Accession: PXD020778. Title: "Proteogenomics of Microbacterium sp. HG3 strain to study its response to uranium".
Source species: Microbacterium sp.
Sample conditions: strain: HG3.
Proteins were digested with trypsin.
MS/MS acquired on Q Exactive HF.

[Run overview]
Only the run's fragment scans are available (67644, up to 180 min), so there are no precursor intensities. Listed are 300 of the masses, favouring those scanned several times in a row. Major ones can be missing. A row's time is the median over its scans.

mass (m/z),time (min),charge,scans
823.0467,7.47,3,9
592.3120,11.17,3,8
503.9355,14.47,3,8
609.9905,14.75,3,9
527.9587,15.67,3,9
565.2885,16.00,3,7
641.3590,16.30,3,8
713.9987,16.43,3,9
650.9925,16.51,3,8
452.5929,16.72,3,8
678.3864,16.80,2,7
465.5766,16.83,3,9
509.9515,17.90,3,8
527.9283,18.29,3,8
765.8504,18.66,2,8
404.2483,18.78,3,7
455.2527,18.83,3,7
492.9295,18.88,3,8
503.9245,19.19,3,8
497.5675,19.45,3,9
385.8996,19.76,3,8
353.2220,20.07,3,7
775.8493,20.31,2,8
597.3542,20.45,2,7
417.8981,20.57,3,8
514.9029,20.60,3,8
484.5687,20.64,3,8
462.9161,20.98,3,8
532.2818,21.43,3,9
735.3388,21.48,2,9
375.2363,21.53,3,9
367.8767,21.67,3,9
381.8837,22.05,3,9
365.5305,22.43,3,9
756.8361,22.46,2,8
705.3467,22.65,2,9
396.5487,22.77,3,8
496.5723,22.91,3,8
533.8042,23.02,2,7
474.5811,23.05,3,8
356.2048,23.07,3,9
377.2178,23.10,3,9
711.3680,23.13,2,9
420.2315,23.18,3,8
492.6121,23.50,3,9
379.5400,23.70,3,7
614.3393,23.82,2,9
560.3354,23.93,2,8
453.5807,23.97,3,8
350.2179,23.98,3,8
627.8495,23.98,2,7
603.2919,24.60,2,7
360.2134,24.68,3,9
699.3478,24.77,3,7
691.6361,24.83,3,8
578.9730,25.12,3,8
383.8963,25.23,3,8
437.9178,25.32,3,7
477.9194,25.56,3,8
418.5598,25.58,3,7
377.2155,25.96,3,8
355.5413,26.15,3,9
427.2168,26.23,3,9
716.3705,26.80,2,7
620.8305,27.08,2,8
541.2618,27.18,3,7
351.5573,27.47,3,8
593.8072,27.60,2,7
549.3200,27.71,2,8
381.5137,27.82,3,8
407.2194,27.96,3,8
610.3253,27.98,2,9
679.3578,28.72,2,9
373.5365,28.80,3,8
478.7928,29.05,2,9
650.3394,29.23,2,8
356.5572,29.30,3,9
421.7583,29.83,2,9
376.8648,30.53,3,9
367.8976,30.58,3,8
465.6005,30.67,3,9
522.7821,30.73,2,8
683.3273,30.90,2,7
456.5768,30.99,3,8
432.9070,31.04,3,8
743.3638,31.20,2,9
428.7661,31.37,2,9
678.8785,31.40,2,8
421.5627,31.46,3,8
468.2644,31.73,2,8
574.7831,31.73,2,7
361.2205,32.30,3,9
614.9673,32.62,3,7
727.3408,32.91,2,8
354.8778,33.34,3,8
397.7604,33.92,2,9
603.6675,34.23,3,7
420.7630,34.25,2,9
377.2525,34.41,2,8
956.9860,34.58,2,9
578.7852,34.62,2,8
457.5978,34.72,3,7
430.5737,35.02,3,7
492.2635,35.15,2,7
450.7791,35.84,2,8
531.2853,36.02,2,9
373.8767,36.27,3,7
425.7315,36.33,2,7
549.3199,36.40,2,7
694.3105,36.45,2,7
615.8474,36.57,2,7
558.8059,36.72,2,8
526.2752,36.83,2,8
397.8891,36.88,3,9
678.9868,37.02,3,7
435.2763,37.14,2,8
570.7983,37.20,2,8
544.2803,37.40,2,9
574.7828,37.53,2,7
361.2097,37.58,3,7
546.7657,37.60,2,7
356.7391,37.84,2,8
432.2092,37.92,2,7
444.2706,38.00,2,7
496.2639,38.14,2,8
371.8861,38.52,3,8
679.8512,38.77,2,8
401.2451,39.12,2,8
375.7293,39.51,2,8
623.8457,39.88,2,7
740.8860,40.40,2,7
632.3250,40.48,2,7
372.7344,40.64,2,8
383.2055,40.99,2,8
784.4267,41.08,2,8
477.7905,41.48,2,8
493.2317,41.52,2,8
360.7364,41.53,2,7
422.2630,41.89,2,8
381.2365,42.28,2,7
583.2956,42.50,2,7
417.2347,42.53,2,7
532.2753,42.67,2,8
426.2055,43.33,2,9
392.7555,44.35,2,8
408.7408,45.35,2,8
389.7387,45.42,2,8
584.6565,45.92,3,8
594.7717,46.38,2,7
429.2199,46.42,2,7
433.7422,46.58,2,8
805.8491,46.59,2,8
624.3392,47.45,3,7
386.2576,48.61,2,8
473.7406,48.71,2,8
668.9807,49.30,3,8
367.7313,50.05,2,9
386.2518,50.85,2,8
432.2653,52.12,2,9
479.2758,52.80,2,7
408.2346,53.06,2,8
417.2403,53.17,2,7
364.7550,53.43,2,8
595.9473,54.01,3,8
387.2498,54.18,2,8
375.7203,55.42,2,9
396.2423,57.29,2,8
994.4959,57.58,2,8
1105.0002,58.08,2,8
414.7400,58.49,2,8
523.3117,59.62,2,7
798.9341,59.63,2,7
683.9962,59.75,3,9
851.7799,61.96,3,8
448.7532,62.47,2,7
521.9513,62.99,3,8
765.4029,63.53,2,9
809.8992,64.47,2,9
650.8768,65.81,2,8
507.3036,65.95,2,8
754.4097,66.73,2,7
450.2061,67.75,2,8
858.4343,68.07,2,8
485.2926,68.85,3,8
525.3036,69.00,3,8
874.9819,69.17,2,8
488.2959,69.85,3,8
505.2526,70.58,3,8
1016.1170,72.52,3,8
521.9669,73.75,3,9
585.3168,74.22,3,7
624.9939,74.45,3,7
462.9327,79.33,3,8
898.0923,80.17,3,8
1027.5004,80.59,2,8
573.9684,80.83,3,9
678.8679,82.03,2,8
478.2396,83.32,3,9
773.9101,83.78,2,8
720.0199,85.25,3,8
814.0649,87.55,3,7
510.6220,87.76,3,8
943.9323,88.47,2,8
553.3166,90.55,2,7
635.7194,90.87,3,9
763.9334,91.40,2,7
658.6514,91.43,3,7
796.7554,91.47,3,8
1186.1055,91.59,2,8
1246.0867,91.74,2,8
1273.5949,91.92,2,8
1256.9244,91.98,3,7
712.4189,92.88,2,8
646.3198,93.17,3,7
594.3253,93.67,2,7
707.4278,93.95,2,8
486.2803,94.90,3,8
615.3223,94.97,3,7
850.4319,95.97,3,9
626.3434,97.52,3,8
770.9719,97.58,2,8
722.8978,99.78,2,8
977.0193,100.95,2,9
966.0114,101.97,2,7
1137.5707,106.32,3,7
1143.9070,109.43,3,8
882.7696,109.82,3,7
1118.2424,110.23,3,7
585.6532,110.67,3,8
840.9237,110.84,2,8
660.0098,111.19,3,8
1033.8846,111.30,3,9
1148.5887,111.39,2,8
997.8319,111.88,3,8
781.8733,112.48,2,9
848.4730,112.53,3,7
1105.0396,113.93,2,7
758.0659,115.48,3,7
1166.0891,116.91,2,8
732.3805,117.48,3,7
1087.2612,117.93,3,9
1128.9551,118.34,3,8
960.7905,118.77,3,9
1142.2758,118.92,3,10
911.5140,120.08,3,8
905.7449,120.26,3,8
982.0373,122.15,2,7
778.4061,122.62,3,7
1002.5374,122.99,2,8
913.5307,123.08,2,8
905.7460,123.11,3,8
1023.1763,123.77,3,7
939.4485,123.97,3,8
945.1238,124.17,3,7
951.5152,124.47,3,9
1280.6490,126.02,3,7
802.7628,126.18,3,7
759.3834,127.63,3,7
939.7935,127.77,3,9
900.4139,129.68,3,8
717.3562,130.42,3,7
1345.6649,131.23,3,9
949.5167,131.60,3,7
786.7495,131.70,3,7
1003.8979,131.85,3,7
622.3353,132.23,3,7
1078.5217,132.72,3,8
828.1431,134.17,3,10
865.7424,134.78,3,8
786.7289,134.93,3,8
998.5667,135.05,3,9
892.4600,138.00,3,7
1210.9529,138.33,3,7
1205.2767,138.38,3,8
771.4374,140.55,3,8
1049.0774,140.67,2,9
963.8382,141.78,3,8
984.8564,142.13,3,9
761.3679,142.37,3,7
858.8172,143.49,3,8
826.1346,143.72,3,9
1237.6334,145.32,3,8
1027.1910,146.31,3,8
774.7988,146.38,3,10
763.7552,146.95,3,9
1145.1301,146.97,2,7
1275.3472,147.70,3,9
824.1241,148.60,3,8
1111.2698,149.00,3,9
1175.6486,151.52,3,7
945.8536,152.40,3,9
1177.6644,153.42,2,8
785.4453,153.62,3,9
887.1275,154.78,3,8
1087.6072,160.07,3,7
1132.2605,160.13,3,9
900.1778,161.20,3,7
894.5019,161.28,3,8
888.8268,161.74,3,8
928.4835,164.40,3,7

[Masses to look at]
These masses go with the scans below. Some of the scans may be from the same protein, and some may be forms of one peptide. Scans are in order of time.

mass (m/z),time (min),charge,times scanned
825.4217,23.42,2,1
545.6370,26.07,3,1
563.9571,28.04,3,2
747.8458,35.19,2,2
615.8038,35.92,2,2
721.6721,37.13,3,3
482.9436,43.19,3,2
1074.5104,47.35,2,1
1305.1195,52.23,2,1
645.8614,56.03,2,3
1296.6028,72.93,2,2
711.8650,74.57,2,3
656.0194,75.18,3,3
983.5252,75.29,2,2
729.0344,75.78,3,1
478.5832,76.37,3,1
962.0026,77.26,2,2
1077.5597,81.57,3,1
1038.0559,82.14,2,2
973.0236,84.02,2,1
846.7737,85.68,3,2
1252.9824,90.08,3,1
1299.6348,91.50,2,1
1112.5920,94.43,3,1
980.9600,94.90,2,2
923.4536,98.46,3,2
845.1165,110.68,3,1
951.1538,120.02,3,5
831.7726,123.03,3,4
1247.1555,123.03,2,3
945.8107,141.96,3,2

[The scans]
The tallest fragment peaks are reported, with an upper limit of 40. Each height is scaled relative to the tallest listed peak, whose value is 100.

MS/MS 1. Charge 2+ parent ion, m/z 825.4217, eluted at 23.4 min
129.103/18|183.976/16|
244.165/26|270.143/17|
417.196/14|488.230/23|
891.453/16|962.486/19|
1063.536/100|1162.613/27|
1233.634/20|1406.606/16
Proposed peptide: SSIEAVTAEDSVSARK
Confidence in the match: 90%
Annotation: 891.453 -> y8+ | 962.486 -> y9+ | 1063.536 -> y10+ | 1162.613 -> y11+ | 1233.634 -> y12+ | 417.196 -> b4+ | 488.230 -> b5+ | 129.103 -> y1-H2O+ | 270.143 -> b3-H2O+

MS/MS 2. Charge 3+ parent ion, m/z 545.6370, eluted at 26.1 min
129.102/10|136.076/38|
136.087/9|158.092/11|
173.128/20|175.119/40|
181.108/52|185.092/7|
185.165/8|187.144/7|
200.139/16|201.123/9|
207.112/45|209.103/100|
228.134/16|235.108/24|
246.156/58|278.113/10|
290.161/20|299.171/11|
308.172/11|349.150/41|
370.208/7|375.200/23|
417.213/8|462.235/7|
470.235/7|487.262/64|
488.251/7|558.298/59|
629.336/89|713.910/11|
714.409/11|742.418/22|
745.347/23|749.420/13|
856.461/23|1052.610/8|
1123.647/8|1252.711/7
Proposed peptide: HAVSLILRPASDEAR
Confidence in the match: 99%
Annotation: 175.119 -> y1+ | 246.156 -> y2+ | 375.200 -> y3+ | 745.347 -> y7+ | 713.910 -> y13++ | 749.420 -> y14++ | 209.103 -> b2+ | 308.172 -> b3+ | 158.092 -> y1-NH3+ | 290.161 -> b3-H2O+ | 181.108 -> a2+ | 714.409 -> y13++ isotope
Apparently also in the isolation window: AYNLAAPASGR, 2+, precursor 545.79. Ions: 235.108 -> b2+ | 349.150 -> b3+ | 462.235 -> b4+ | 487.262 -> y5+ | 558.298 -> y6+ | 629.336 -> y7+ | 742.418 -> y8+ | 856.461 -> y9+

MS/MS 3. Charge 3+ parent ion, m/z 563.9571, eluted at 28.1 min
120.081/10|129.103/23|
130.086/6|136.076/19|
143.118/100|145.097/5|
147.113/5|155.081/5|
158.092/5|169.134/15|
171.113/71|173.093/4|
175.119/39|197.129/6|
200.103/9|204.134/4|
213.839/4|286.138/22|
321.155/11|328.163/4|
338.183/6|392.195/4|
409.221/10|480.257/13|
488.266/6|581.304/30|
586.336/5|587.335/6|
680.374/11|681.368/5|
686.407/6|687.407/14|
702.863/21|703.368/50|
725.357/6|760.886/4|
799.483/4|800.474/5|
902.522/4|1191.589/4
Proposed peptide: VADPVQRDEVTAAYR
Confidence in the match: 99%
Annotation: 175.119 -> y1+ | 338.183 -> y2+ | 409.221 -> y3+ | 480.257 -> y4+ | 581.304 -> y5+ | 680.374 -> y6+ | 702.863 -> y12++ | 171.113 -> b2+ | 286.138 -> b3+ | 158.092 -> y1-NH3+ | 321.155 -> y2-NH3+ | 392.195 -> y3-NH3+ | 143.118 -> a2+ | 145.097 -> TA-CO internal | 155.081 -> TA-H2O internal | 169.134 -> PV-CO internal | 173.093 -> TA internal | 197.129 -> PV internal | 725.357 -> PVQRDE internal | 136.076 -> Y immonium

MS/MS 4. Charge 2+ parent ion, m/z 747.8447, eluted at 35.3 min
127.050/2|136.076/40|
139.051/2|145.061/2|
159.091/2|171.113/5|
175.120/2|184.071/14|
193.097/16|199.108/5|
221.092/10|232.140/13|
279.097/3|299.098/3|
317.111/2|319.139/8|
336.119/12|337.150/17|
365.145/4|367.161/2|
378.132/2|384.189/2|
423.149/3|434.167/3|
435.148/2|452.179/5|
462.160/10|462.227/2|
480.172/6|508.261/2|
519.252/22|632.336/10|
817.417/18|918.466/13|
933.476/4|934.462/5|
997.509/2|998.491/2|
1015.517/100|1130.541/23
Proposed peptide: GSGYDPTANLGTEGR
Confidence in the match: 99%
Annotation: 175.120 -> y1+ | 232.140 -> y2+ | 462.227 -> y4+ | 519.252 -> y5+ | 632.336 -> y6+ | 817.417 -> y8+ | 918.466 -> y9+ | 1015.517 -> y10+ | 508.261 -> y10++ | 1130.541 -> y11+ | 145.061 -> b2+ | 365.145 -> b4+ | 480.172 -> b5+ | 997.509 -> y10-H2O+ | 998.491 -> y10-NH3+ | 127.050 -> b2-H2O+ | 184.071 -> b3-H2O+ | 462.160 -> b5-H2O+ | 337.150 -> a4+ | 452.179 -> a5+ | 171.113 -> LG internal | 193.097 -> GY-CO internal | 199.108 -> PT internal | 221.092 -> GY internal | 279.097 -> YD internal | 336.119 -> GYD internal | 384.189 -> PTAN internal | 423.149 -> SGYD internal | 136.076 -> Y immonium

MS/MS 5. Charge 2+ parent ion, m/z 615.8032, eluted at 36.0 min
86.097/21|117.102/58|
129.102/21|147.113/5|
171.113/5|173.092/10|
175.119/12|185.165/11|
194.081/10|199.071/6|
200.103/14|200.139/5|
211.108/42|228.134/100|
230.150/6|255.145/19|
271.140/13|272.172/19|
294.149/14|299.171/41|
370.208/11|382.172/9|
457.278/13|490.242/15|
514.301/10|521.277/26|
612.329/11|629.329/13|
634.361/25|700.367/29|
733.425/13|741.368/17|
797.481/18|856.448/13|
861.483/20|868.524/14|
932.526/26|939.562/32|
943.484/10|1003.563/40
Proposed peptide: ESASGVADELPR
Confidence in the match: 99%
Annotation: 175.119 -> y1+ | 272.172 -> y2+ | 514.301 -> y4+ | 629.329 -> y5+ | 700.367 -> y6+ | 856.448 -> y8+ | 943.484 -> y9+ | 255.145 -> y2-NH3+ | 199.071 -> b2-H2O+ | 86.097 -> L/I immonium
Apparently also in the isolation window: VQAAGAVIGAVM(+15.99)K, 2+, precursor 615.85. Ions: 147.113 -> y1+ | 228.134 -> b2+ | 294.149 -> y2+ | 299.171 -> b3+ | 370.208 -> b4+ | 521.277 -> y5+ | 634.361 -> y6+ | 733.425 -> y7+ | 861.483 -> y9+ | 932.526 -> y10+ | 1003.563 -> y11+

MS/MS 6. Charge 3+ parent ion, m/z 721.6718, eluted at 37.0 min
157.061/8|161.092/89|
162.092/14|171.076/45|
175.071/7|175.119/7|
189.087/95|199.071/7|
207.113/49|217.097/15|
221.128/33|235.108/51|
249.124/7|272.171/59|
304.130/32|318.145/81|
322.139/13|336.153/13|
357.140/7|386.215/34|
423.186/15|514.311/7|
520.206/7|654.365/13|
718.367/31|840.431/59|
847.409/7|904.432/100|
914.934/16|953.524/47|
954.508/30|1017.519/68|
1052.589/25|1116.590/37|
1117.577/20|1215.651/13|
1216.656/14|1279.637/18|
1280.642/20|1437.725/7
Proposed peptide: STFSSSEGTYVLGEGM(+15.99)KNPR
Confidence in the match: 99%
Annotation: 175.119 -> y1+ | 272.171 -> y2+ | 386.215 -> y3+ | 514.311 -> y4+ | 718.367 -> y6+ | 847.409 -> y7+ | 904.432 -> y8+ | 1017.519 -> y9+ | 1116.590 -> y10+ | 1279.637 -> y11+ | 1437.725 -> y13+ | 189.087 -> b2+ | 336.153 -> b3+ | 423.186 -> b4+ | 654.365 -> y6-CH4SO+ | 840.431 -> y8-CH4SO+ | 1052.589 -> y10-CH4SO+ | 1215.651 -> y11-CH4SO+ | 171.076 -> b2-H2O+ | 318.145 -> b3-H2O+ | 161.092 -> a2+ | 157.061 -> SS-H2O internal | 175.071 -> SS internal | 207.113 -> FS-CO internal | 217.097 -> FS-H2O internal | 221.128 -> TF-CO internal | 235.108 -> FS internal | 249.124 -> TF internal | 304.130 -> FSS-H2O internal | 322.139 -> FSS internal | 1216.656 -> y11-CH4SO+ isotope | 1280.642 -> y11+ isotope

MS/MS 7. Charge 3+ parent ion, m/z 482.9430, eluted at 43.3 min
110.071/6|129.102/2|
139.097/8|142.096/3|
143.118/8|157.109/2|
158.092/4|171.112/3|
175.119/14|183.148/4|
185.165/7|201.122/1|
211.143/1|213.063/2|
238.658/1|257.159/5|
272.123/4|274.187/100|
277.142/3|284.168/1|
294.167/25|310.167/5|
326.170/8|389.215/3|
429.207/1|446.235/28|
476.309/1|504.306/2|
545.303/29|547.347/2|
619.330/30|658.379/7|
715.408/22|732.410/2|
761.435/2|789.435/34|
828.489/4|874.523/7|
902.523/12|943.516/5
Proposed peptide: RHPLDLGLVGDVR
Confidence in the match: 99%
Annotation: 175.119 -> y1+ | 274.187 -> y2+ | 389.215 -> y3+ | 446.235 -> y4+ | 545.303 -> y5+ | 658.379 -> y6+ | 715.408 -> y7+ | 828.489 -> y8+ | 943.516 -> y9+ | 294.167 -> b2+ | 504.306 -> b4+ | 619.330 -> b5+ | 310.167 -> b5++ | 732.410 -> b6+ | 789.435 -> b7+ | 902.523 -> b8+ | 157.109 -> y1-H2O+ | 158.092 -> y1-NH3+ | 257.159 -> y2-NH3+ | 429.207 -> y4-NH3+ | 277.142 -> b2-NH3+ | 476.309 -> a4+ | 761.435 -> a7+ | 874.523 -> a8+ | 143.118 -> LG-CO internal | 171.112 -> LG internal | 183.148 -> PL-CO internal | 211.143 -> PL internal | 272.123 -> VGD internal | 326.170 -> PLD internal | 110.071 -> H immonium

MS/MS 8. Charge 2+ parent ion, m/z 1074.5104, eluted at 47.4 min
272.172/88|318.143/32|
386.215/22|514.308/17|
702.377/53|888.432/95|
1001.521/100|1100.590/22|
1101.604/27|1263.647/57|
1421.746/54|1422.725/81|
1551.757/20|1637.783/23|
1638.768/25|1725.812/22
Proposed peptide: STFSSSEGTYVLGEGMKNPR as its M+1 isotope
Confidence in the match: 99%
Annotation: 272.172 -> y2+ | 386.215 -> y3+ | 514.308 -> y4+ | 702.377 -> y6+ | 888.432 -> y8+ | 1001.521 -> y9+ | 1100.590 -> y10+ | 1263.647 -> y11+ | 1421.746 -> y13+ | 1637.783 -> y15+ | 318.143 -> b3-H2O+

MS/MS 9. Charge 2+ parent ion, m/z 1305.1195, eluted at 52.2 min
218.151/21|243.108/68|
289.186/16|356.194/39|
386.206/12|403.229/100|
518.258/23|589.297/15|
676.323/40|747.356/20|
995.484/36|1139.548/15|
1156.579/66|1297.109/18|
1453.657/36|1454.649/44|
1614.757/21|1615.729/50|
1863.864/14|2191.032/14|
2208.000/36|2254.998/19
Proposed peptide: QNIPVFERGDGAASGDTFASADNAAK
Confidence in the match: 90%
Annotation: 218.151 -> y2+ | 289.186 -> y3+ | 403.229 -> y4+ | 518.258 -> y5+ | 589.297 -> y6+ | 676.323 -> y7+ | 747.356 -> y8+ | 995.484 -> y10+ | 1453.657 -> y16+ | 243.108 -> b2+ | 356.194 -> b3+ | 1156.579 -> b10+ | 1614.757 -> b16+ | 386.206 -> y4-NH3+ | 1139.548 -> b10-NH3+ | 1454.649 -> y16+ isotope

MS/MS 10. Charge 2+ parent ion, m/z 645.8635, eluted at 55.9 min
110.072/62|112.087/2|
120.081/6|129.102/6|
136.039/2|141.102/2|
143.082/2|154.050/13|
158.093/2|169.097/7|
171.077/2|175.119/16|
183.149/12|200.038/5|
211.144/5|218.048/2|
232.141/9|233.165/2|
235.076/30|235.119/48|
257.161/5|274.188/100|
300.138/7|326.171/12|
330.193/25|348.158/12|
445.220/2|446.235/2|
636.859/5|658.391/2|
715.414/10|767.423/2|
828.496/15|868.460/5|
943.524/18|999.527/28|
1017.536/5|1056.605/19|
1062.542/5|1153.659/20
Relative to scan 7, this peptide measures about 156.09 Da lighter. Shared peaks include that scan's y1+, y2+, y4+, y6+, y7+, y8+ and y9+.
Proposed peptide: HPLDLGLVGDVR
Confidence in the match: 99%
Annotation: 175.119 -> y1+ | 274.188 -> y2+ | 446.235 -> y4+ | 658.391 -> y6+ | 715.414 -> y7+ | 828.496 -> y8+ | 943.524 -> y9+ | 1056.605 -> y10+ | 1153.659 -> y11+ | 235.119 -> b2+ | 1017.536 -> b10+ | 158.093 -> y1-NH3+ | 257.161 -> y2-NH3+ | 330.193 -> b3-H2O+ | 445.220 -> b4-H2O+ | 999.527 -> b10-H2O+ | 636.859 -> parent-H2O++ | 183.149 -> PL-CO internal | 211.144 -> PL internal | 326.171 -> PLD internal | 110.072 -> H immonium | 112.087 -> R-NH3 immonium

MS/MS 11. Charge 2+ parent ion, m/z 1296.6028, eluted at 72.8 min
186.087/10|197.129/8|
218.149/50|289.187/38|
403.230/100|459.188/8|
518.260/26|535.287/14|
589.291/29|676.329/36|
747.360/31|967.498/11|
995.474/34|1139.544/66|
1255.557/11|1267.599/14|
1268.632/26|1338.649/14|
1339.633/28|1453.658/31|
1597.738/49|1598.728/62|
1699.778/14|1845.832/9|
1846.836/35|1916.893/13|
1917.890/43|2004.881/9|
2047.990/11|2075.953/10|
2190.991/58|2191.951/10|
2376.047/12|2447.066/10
Against scan 9, the neutral mass is about 17.03 Da lighter. Shared peaks include scan 9's y3+, y4+, y5+, y6+, y7+, y8+, y10+ and y16+. Moved by the same mass: scan 9's b10+ to 1139.544, b16+ to 1597.738.
Proposed peptide: (-17.03)-QNIPVFERGDGAASGDTFASADNAAK
Confidence in the match: 99%
Annotation: 218.149 -> y2+ | 289.187 -> y3+ | 403.230 -> y4+ | 518.260 -> y5+ | 589.291 -> y6+ | 676.329 -> y7+ | 747.360 -> y8+ | 995.474 -> y10+ | 1453.658 -> y16+ | 535.287 -> b5+ | 967.498 -> b8+ | 1139.544 -> b10+ | 1267.599 -> b12+ | 1338.649 -> b13+ | 1597.738 -> b16+ | 1845.832 -> b18+ | 1916.893 -> b19+ | 186.087 -> NA internal | 197.129 -> PV internal | 1598.728 -> b16+ isotope

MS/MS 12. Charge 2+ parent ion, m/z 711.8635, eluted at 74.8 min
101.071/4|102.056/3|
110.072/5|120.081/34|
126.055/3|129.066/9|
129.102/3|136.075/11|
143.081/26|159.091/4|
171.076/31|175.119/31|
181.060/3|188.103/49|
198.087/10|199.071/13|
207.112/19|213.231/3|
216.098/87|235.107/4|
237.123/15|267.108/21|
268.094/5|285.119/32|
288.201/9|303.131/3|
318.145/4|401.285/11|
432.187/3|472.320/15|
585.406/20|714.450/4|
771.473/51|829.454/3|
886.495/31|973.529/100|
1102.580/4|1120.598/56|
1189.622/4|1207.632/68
Proposed peptide: NTSFSDGELALLR
Confidence in the match: 99%
Annotation: 175.119 -> y1+ | 288.201 -> y2+ | 401.285 -> y3+ | 472.320 -> y4+ | 585.406 -> y5+ | 714.450 -> y6+ | 771.473 -> y7+ | 886.495 -> y8+ | 973.529 -> y9+ | 1120.598 -> y10+ | 1207.632 -> y11+ | 216.098 -> b2+ | 303.131 -> b3+ | 1102.580 -> y10-H2O+ | 1189.622 -> y11-H2O+ | 198.087 -> b2-H2O+ | 199.071 -> b2-NH3+ | 285.119 -> b3-H2O+ | 432.187 -> b4-H2O+ | 188.103 -> a2+ | 207.112 -> SF-CO internal | 235.107 -> SF internal | 102.056 -> E immonium | 120.081 -> F immonium

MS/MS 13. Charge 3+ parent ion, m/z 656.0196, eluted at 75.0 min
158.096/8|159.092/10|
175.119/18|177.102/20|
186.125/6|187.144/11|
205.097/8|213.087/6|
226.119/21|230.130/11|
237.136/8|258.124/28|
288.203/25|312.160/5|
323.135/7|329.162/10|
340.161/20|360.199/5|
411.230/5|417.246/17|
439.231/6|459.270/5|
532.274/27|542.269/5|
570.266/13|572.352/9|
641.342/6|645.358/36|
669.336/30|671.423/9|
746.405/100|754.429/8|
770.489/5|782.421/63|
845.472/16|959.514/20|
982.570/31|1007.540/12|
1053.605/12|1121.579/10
Proposed peptide: GFEVHVLPQNVTIDEIR
Confidence in the match: 99%
Annotation: 175.119 -> y1+ | 288.203 -> y2+ | 417.246 -> y3+ | 532.274 -> y4+ | 645.358 -> y5+ | 746.405 -> y6+ | 845.472 -> y7+ | 959.514 -> y8+ | 205.097 -> b2+ | 570.266 -> b5+ | 669.336 -> b6+ | 782.421 -> b7+ | 1007.540 -> b9+ | 1121.579 -> b10+ | 258.124 -> y4-NH3++ | 177.102 -> a2+ | 542.269 -> a5+ | 641.342 -> a6+ | 754.429 -> a7+ | 226.119 -> PQ internal | 237.136 -> VH internal | 340.161 -> PQN internal | 439.231 -> PQNV internal

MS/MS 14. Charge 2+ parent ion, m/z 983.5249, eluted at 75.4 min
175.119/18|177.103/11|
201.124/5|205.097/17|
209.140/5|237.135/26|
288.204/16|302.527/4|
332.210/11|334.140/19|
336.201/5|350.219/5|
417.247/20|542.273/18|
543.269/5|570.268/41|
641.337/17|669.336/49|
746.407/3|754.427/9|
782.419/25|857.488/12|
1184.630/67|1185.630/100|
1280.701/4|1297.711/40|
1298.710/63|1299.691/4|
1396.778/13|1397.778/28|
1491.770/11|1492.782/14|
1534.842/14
The same neutral mass as scan 13, at another charge and at about the same time. Recurring here: that scan's b2+, b5+, b6+, b7+, y1+, y2+, y3+ and y6+.
Proposed peptide: GFEVHVLPQNVTIDEIR
Confidence in the match: 99%
Annotation: 175.119 -> y1+ | 288.204 -> y2+ | 417.247 -> y3+ | 746.407 -> y6+ | 1184.630 -> y10+ | 1297.711 -> y11+ | 1396.778 -> y12+ | 205.097 -> b2+ | 334.140 -> b3+ | 570.268 -> b5+ | 669.336 -> b6+ | 782.419 -> b7+ | 177.103 -> a2+ | 542.273 -> a5+ | 641.337 -> a6+ | 754.427 -> a7+ | 201.124 -> VT internal | 209.140 -> VH-CO internal | 237.135 -> VH internal | 336.201 -> VHV internal | 350.219 -> HVL internal | 1298.710 -> y11+ isotope

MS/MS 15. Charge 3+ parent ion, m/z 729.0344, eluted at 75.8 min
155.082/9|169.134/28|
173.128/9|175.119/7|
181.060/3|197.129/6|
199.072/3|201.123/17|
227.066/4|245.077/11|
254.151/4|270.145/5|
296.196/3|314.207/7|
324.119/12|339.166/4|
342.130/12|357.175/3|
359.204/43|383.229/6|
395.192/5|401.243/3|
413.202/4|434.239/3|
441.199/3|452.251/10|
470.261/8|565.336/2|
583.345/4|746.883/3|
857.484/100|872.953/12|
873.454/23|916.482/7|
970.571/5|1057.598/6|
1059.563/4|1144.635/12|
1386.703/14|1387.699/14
Proposed peptide: EDPVPGVTGELVSGAFRDPSR
Confidence in the match: 90%
Annotation: 175.119 -> y1+ | 359.204 -> y3+ | 872.953 -> y17++ | 245.077 -> b2+ | 342.130 -> b3+ | 441.199 -> b4+ | 227.066 -> b2-H2O+ | 324.119 -> b3-H2O+ | 413.202 -> a4+ | 254.151 -> VPG internal | 873.454 -> y17++ isotope
Apparently also in the isolation window: SLLSSIPGAAVTSVR, 2+, precursor 729.42. Ions: 201.123 -> b2+ | 314.207 -> b3+ | 401.243 -> b4+ | 857.484 -> y9+ | 970.571 -> y10+ | 1057.598 -> y11+ | 1144.635 -> y12+

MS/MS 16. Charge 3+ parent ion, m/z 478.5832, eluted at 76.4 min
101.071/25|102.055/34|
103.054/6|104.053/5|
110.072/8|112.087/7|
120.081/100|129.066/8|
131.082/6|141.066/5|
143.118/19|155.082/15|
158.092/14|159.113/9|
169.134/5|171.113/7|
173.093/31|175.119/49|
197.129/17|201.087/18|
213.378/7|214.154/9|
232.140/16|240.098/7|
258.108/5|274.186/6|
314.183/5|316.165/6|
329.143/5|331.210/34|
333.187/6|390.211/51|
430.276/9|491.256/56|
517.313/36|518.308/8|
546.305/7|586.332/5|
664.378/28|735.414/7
Proposed peptide: AEGLAQEAFSVVGR
Confidence in the match: 99%
Annotation: 175.119 -> y1+ | 232.140 -> y2+ | 331.210 -> y3+ | 430.276 -> y4+ | 517.313 -> y5+ | 664.378 -> y6+ | 735.414 -> y7+ | 201.087 -> b2+ | 258.108 -> b3+ | 158.092 -> y1-NH3+ | 314.183 -> y3-NH3+ | 240.098 -> b3-H2O+ | 173.093 -> a2+ | 143.118 -> GL-CO internal | 171.113 -> GL internal | 101.071 -> Q immonium | 102.055 -> E immonium | 112.087 -> R-NH3 immonium | 120.081 -> F immonium

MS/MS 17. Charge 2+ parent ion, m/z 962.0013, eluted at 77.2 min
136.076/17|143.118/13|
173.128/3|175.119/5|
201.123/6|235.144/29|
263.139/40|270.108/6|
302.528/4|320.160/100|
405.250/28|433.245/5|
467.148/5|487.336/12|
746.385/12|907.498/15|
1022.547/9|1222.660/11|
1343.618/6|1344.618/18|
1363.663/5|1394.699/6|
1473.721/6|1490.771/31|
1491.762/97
Proposed peptide: VYGIPGDSLNGFTDALRK
Confidence in the match: 45%
Other possibilities: VYGLPGDSLNGFTDALRK (confidence 45%)
Annotation for the leading candidate: 487.336 -> y4+ | 907.498 -> y8+ | 1490.771 -> y14+ | 263.139 -> b2+ | 320.160 -> b3+ | 433.245 -> b4+ | 1473.721 -> y14-NH3+ | 235.144 -> a2+ | 405.250 -> a4+ | 173.128 -> SL-CO internal | 201.123 -> SL internal | 270.108 -> PGD internal | 136.076 -> Y immonium

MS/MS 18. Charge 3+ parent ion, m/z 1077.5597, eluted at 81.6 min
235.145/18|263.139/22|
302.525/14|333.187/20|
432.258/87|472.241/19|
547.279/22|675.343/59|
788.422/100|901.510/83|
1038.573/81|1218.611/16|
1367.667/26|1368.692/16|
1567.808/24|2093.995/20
Proposed peptide: IDSGVLDPDRHVTSAVSLDDVHLLQDVASR as its M+1 isotope
Confidence in the match: 90%
Annotation: 333.187 -> y3+ | 432.258 -> y4+ | 547.279 -> y5+ | 675.343 -> y6+ | 788.422 -> y7+ | 901.510 -> y8+ | 1038.573 -> y9+ | 1367.667 -> y12+ | 1567.808 -> y14+ | 472.241 -> b5+

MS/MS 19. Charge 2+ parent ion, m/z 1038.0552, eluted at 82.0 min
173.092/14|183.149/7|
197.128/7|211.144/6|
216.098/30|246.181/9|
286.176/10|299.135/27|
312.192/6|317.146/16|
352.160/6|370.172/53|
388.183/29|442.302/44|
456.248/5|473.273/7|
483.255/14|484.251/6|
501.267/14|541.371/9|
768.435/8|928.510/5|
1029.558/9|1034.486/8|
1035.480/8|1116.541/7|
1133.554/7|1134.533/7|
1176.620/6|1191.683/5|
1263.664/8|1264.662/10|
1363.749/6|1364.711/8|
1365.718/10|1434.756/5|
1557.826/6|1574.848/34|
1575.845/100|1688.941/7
Proposed peptide: SQTALPLTSFTTGNDVPVVK
Confidence in the match: 99%
Annotation: 246.181 -> y2+ | 442.302 -> y4+ | 541.371 -> y5+ | 928.510 -> y9+ | 1029.558 -> y10+ | 1176.620 -> y11+ | 1263.664 -> y12+ | 1364.711 -> y13+ | 1574.848 -> y15+ | 216.098 -> b2+ | 317.146 -> b3+ | 388.183 -> b4+ | 501.267 -> b5+ | 1557.826 -> y15-NH3+ | 299.135 -> b3-H2O+ | 370.172 -> b4-H2O+ | 483.255 -> b5-H2O+ | 473.273 -> a5+ | 173.092 -> TA internal | 183.149 -> LP-CO internal | 197.128 -> VP internal | 211.144 -> LP internal | 286.176 -> TAL internal | 312.192 -> PLT internal | 1264.662 -> y12+ isotope | 1365.718 -> y13+ isotope

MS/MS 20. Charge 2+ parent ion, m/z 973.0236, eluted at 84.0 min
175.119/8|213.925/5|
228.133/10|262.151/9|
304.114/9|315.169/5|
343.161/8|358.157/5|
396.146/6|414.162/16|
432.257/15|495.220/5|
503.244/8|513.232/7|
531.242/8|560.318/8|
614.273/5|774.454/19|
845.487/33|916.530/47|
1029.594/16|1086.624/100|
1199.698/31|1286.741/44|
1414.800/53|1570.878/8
Proposed peptide: STDAGVQSLGLAATIQGISR
Confidence in the match: 99%
Annotation: 175.119 -> y1+ | 262.151 -> y2+ | 432.257 -> y4+ | 560.318 -> y5+ | 774.454 -> y7+ | 845.487 -> y8+ | 916.530 -> y9+ | 1029.594 -> y10+ | 1086.624 -> y11+ | 1199.698 -> y12+ | 1286.741 -> y13+ | 1414.800 -> y14+ | 1570.878 -> y16+ | 304.114 -> b3+ | 531.242 -> b6+ | 414.162 -> b5-H2O+ | 513.232 -> b6-H2O+ | 503.244 -> a6+ | 228.133 -> VQ internal | 315.169 -> VQS internal | 343.161 -> DAGV internal

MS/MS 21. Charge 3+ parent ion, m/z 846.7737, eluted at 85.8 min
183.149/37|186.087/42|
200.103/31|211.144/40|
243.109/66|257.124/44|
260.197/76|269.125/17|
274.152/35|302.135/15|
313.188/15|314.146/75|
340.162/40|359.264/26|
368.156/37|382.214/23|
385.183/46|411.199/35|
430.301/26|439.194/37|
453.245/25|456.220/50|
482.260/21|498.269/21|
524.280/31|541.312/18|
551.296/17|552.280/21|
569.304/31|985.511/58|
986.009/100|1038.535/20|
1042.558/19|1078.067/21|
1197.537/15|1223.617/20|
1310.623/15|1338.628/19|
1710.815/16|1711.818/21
Proposed peptide: AAGGQALPIVGDVRDDDDITEAVLK
Confidence in the match: 90%
Annotation: 260.197 -> y2+ | 359.264 -> y3+ | 430.301 -> y4+ | 985.511 -> y18++ | 200.103 -> b3+ | 257.124 -> b4+ | 385.183 -> b5+ | 456.220 -> b6+ | 569.304 -> b7+ | 368.156 -> b5-NH3+ | 439.194 -> b6-NH3+ | 551.296 -> b7-H2O+ | 552.280 -> b7-NH3+ | 541.312 -> a7+ | 186.087 -> AGG internal | 243.109 -> GGQ internal | 302.135 -> TEA internal | 313.188 -> QAL internal | 314.146 -> AGGQ internal | 482.260 -> PIVGD internal | 986.009 -> y18++ isotope

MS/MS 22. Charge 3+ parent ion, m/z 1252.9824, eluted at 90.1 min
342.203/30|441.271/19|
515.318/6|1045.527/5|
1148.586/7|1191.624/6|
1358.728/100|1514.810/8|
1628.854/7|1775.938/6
Proposed peptide: LEVVVENADAPVTISC(+57.02)QLLNRQDGAGVYAGTPIGTK as its M+1 isotope
Confidence in the match: 55%
Annotation: 515.318 -> y5+ | 1191.624 -> y13+ | 1358.728 -> y26++ | 342.203 -> b3+ | 441.271 -> b4+

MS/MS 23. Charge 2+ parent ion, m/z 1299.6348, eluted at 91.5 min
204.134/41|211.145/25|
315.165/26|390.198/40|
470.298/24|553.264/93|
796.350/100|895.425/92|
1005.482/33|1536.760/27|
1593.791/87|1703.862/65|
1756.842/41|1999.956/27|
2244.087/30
Proposed peptide: IKLDDEQYGALEDLVVNEYGEGK as its M+1 isotope
Confidence in the match: 90%
Annotation: 204.134 -> y2+ | 390.198 -> y4+ | 553.264 -> y5+ | 796.350 -> y7+ | 895.425 -> y8+ | 470.298 -> b4+ | 1005.482 -> b8+ | 315.165 -> y3-H2O+

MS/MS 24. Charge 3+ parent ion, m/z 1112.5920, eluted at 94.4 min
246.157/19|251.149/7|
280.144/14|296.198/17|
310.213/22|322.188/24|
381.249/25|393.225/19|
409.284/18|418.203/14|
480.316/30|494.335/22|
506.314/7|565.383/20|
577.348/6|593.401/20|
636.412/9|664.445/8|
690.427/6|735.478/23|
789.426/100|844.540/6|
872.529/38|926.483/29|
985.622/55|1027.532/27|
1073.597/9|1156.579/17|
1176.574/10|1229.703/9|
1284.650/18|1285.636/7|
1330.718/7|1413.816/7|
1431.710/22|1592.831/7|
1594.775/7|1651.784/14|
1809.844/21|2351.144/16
Proposed peptide: VPVLAIAAHIPTTEIGTGYFQETHPQELFR
Confidence in the match: 90%
Annotation: 322.188 -> y2+ | 789.426 -> y6+ | 926.483 -> y7+ | 1027.532 -> y8+ | 1156.579 -> y9+ | 1284.650 -> y10+ | 1431.710 -> y11+ | 1594.775 -> y12+ | 1651.784 -> y13+ | 1809.844 -> y15+ | 2351.144 -> y20+ | 296.198 -> b3+ | 409.284 -> b4+ | 480.316 -> b5+ | 593.401 -> b6+ | 664.445 -> b7+ | 735.478 -> b8+ | 872.529 -> b9+ | 985.622 -> b10+ | 1413.816 -> b14+ | 844.540 -> a9+ | 251.149 -> HI internal | 280.144 -> AAH internal | 310.213 -> PVL internal | 381.249 -> PVLA internal | 393.225 -> IAAH internal | 494.335 -> PVLAI internal

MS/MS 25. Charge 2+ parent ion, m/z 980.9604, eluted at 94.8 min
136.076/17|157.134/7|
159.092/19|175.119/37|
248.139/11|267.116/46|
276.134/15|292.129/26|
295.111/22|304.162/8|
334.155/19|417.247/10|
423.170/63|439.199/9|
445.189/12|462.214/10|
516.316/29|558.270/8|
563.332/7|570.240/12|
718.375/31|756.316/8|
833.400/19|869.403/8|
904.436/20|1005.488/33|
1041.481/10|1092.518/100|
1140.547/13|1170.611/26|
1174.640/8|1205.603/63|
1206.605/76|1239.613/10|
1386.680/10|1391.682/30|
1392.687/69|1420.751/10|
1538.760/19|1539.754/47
Proposed peptide: MYQFWLSTADSDVIER
Confidence in the match: 99%
Annotation: 175.119 -> y1+ | 304.162 -> y2+ | 417.247 -> y3+ | 516.316 -> y4+ | 718.375 -> y6+ | 833.400 -> y7+ | 904.436 -> y8+ | 1005.488 -> y9+ | 1092.518 -> y10+ | 1205.603 -> y11+ | 1391.682 -> y12+ | 1538.760 -> y13+ | 295.111 -> b2+ | 423.170 -> b3+ | 570.240 -> b4+ | 756.316 -> b5+ | 869.403 -> b6+ | 267.116 -> a2+ | 248.139 -> QF-CO internal | 276.134 -> QF internal | 292.129 -> YQ internal | 334.155 -> FW internal | 439.199 -> YQF internal | 462.214 -> QFW internal | 136.076 -> Y immonium | 159.092 -> W immonium | 1206.605 -> y11+ isotope

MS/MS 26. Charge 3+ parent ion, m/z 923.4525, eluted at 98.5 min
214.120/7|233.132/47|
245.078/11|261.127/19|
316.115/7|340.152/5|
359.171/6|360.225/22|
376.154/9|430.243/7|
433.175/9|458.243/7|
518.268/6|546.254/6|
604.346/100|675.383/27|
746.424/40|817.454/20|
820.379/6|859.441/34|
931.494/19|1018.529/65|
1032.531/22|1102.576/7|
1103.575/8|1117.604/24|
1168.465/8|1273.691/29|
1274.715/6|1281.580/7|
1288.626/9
Proposed peptide: no confident match

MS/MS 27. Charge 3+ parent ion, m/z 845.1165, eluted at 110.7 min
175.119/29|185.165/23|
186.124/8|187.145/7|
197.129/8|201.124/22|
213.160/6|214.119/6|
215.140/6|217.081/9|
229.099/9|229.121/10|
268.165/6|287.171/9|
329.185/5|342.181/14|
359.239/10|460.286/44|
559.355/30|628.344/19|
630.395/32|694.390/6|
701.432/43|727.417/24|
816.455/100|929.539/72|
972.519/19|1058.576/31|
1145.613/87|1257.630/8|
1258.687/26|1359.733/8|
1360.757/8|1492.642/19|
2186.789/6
Proposed peptide: TGKPMIVSTGMATLSEIDAAVTAIR
Confidence in the match: 99%
Annotation: 175.119 -> y1+ | 359.239 -> y3+ | 460.286 -> y4+ | 559.355 -> y5+ | 630.395 -> y6+ | 701.432 -> y7+ | 816.455 -> y8+ | 929.539 -> y9+ | 1058.576 -> y10+ | 1145.613 -> y11+ | 1258.687 -> y12+ | 1359.733 -> y13+ | 287.171 -> b3+ | 628.344 -> b6+ | 727.417 -> b7+ | 972.519 -> b10+ | 1257.630 -> b13-H2O+ | 185.165 -> IV-CO internal | 186.124 -> GK internal | 187.145 -> TL-CO internal | 197.129 -> TL-H2O internal | 201.124 -> LS internal | 213.160 -> IV internal | 215.140 -> TL internal | 217.081 -> SE internal | 229.099 -> PM internal

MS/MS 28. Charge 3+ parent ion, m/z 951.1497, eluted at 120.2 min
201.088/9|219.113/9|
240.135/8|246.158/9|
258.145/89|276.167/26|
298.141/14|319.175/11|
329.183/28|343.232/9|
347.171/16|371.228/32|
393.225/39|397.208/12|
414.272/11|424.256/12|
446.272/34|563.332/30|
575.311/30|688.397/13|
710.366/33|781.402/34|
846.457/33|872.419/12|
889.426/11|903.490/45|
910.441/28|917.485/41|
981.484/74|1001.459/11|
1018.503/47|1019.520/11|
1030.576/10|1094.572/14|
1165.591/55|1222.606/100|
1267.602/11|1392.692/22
Proposed peptide: AAGFVTYGTGLENPSFAAIAEAM(+15.99)GIFAR as its M+3 isotope
Confidence in the match: 85%
Annotation: 246.158 -> y2+ | 393.225 -> y3+ | 563.332 -> y5+ | 710.366 -> y6+ | 781.402 -> y7+ | 910.441 -> y8+ | 981.484 -> y9+ | 1094.572 -> y10+ | 1165.591 -> y11+ | 347.171 -> b4+ | 917.485 -> y9-CH4SO+ | 1030.576 -> y10-CH4SO+ | 319.175 -> a4+ | 329.183 -> GTGL internal

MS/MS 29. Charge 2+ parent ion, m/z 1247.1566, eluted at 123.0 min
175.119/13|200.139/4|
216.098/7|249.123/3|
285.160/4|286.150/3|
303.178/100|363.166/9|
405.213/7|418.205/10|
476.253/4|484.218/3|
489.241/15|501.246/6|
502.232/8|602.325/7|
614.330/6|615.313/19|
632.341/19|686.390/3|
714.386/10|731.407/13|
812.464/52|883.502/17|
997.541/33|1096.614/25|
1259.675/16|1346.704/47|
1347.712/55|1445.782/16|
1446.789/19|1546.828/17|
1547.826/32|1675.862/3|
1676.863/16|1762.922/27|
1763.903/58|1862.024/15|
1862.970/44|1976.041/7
Proposed peptide: GVFTNIVSETVSYVNAPLLADQR
Confidence in the match: 99%
Annotation: 175.119 -> y1+ | 303.178 -> y2+ | 418.205 -> y3+ | 489.241 -> y4+ | 602.325 -> y5+ | 812.464 -> y7+ | 883.502 -> y8+ | 997.541 -> y9+ | 1096.614 -> y10+ | 1259.675 -> y11+ | 1346.704 -> y12+ | 1445.782 -> y13+ | 1546.828 -> y14+ | 1675.862 -> y15+ | 405.213 -> b4+ | 632.341 -> b6+ | 731.407 -> b7+ | 501.246 -> b5-H2O+ | 502.232 -> b5-NH3+ | 614.330 -> b6-H2O+ | 615.313 -> b6-NH3+ | 714.386 -> b7-NH3+ | 216.098 -> TN internal | 249.123 -> FT internal | 363.166 -> FTN internal | 476.253 -> FTNI internal | 1347.712 -> y12+ isotope | 1446.789 -> y13+ isotope

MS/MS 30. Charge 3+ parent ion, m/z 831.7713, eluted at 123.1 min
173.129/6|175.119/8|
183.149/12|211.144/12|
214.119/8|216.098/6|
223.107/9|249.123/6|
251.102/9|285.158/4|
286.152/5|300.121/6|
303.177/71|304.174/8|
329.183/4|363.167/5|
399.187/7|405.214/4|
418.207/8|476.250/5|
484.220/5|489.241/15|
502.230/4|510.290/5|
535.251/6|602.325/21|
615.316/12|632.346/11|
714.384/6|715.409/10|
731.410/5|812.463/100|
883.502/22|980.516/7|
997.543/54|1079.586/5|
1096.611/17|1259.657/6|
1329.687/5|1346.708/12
The same neutral mass as scan 29, at another charge and at about the same time. Recurring here: that scan's y3+, y4+, y5+, y7+, y8+, y9+, y10+ and y12+.
Proposed peptide: GVFTNIVSETVSYVNAPLLADQR
Confidence in the match: 99%
Annotation: 175.119 -> y1+ | 303.177 -> y2+ | 418.207 -> y3+ | 489.241 -> y4+ | 602.325 -> y5+ | 715.409 -> y6+ | 812.463 -> y7+ | 883.502 -> y8+ | 997.543 -> y9+ | 1096.611 -> y10+ | 1346.708 -> y12+ | 405.214 -> b4+ | 632.346 -> b6+ | 731.410 -> b7+ | 980.516 -> y9-NH3+ | 1079.586 -> y10-NH3+ | 1329.687 -> y12-NH3+ | 286.152 -> b3-H2O+ | 502.230 -> b5-NH3+ | 615.316 -> b6-NH3+ | 714.384 -> b7-NH3+ | 183.149 -> PL-CO internal | 211.144 -> PL internal | 214.119 -> VN internal | 216.098 -> TN internal | 223.107 -> SY-CO internal | 249.123 -> FT internal | 251.102 -> SY internal | 285.158 -> VNA internal | 329.183 -> TNI internal | 363.167 -> FTN internal | 476.250 -> FTNI internal | 510.290 -> PLLAD internal

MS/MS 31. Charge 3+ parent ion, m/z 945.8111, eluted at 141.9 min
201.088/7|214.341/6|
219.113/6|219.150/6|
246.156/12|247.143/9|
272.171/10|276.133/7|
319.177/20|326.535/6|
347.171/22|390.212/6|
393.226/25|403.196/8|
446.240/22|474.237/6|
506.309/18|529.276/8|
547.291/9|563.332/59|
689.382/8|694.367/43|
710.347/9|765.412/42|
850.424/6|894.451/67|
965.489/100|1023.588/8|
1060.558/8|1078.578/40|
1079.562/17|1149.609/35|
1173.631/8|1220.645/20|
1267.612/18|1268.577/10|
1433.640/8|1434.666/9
Proposed peptide: AAGFVTYGTGLENPSFAAIAEAMGIFAR as its M+3 isotope
Confidence in the match: 95%
Annotation: 246.156 -> y2+ | 393.226 -> y3+ | 506.309 -> y4+ | 563.332 -> y5+ | 694.367 -> y6+ | 765.412 -> y7+ | 894.451 -> y8+ | 965.489 -> y9+ | 1078.578 -> y10+ | 1149.609 -> y11+ | 1220.645 -> y12+ | 347.171 -> b4+ | 446.240 -> b5+ | 547.291 -> b6+ | 710.347 -> b7+ | 474.237 -> y9-H2O++ | 1060.558 -> y10-H2O+ | 529.276 -> b6-H2O+ | 319.177 -> a4+ | 201.088 -> AE internal | 219.113 -> FA internal | 219.150 -> FV-CO internal | 247.143 -> FV internal | 276.133 -> AGF internal | 403.196 -> PSFA internal

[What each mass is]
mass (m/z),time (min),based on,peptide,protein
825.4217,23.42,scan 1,SSIEAVTAEDSVSARK,-
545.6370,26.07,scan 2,HAVSLILRPASDEAR,-
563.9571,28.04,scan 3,VADPVQRDEVTAAYR,-
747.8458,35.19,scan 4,GSGYDPTANLGTEGR,HtaA domain-containing protein (A0AAJ5VC56)
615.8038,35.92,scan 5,ESASGVADELPR,-
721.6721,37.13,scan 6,STFSSSEGTYVLGEGM(+15.99)KNPR,-
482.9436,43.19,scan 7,RHPLDLGLVGDVR,poxB
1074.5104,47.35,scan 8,STFSSSEGTYVLGEGMKNPR as its M+1 isotope,-
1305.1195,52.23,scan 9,QNIPVFERGDGAASGDTFASADNAAK,-
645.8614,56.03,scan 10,HPLDLGLVGDVR,poxB
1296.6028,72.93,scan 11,(-17.03)-QNIPVFERGDGAASGDTFASADNAAK,-
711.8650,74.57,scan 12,NTSFSDGELALLR,-
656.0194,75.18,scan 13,GFEVHVLPQNVTIDEIR,-
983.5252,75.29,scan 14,GFEVHVLPQNVTIDEIR,-
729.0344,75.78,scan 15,EDPVPGVTGELVSGAFRDPSR,-
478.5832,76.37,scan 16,AEGLAQEAFSVVGR,-
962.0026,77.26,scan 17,VYGIPGDSLNGFTDALRK (I or L uncertain),poxB
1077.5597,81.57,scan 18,IDSGVLDPDRHVTSAVSLDDVHLLQDVASR as its M+1 isotope,-
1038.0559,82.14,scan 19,SQTALPLTSFTTGNDVPVVK,-
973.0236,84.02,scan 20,STDAGVQSLGLAATIQGISR,-
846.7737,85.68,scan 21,AAGGQALPIVGDVRDDDDITEAVLK,-
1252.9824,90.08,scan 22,LEVVVENADAPVTISC(+57.02)QLLNRQDGAGVYAGTPIGTK as its M+1 isotope (uncertain),-
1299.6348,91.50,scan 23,IKLDDEQYGALEDLVVNEYGEGK as its M+1 isotope,Glycine betaine ABC transporter substrate-binding protein (A0AAD3WZC9)
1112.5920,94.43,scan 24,VPVLAIAAHIPTTEIGTGYFQETHPQELFR,poxB
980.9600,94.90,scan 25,MYQFWLSTADSDVIER,-
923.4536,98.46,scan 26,unlabelled,-
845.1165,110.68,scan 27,TGKPMIVSTGMATLSEIDAAVTAIR,-
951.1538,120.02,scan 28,AAGFVTYGTGLENPSFAAIAEAM(+15.99)GIFAR as its M+3 isotope,poxB
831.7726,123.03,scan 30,GVFTNIVSETVSYVNAPLLADQR,-
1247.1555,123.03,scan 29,GVFTNIVSETVSYVNAPLLADQR,-
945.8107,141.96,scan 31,AAGFVTYGTGLENPSFAAIAEAMGIFAR as its M+3 isotope,poxB

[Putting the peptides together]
- Scans 7, 10, 17, 24, 28 and 31: 5 peptides of Pyruvate dehydrogenase [ubiquinone] (poxB, A0A4Y4B5I4, Microbacterium maritypicum). These scans cover residues 20-37, 92-121, 299-311 and 472-499 of its 574 residues.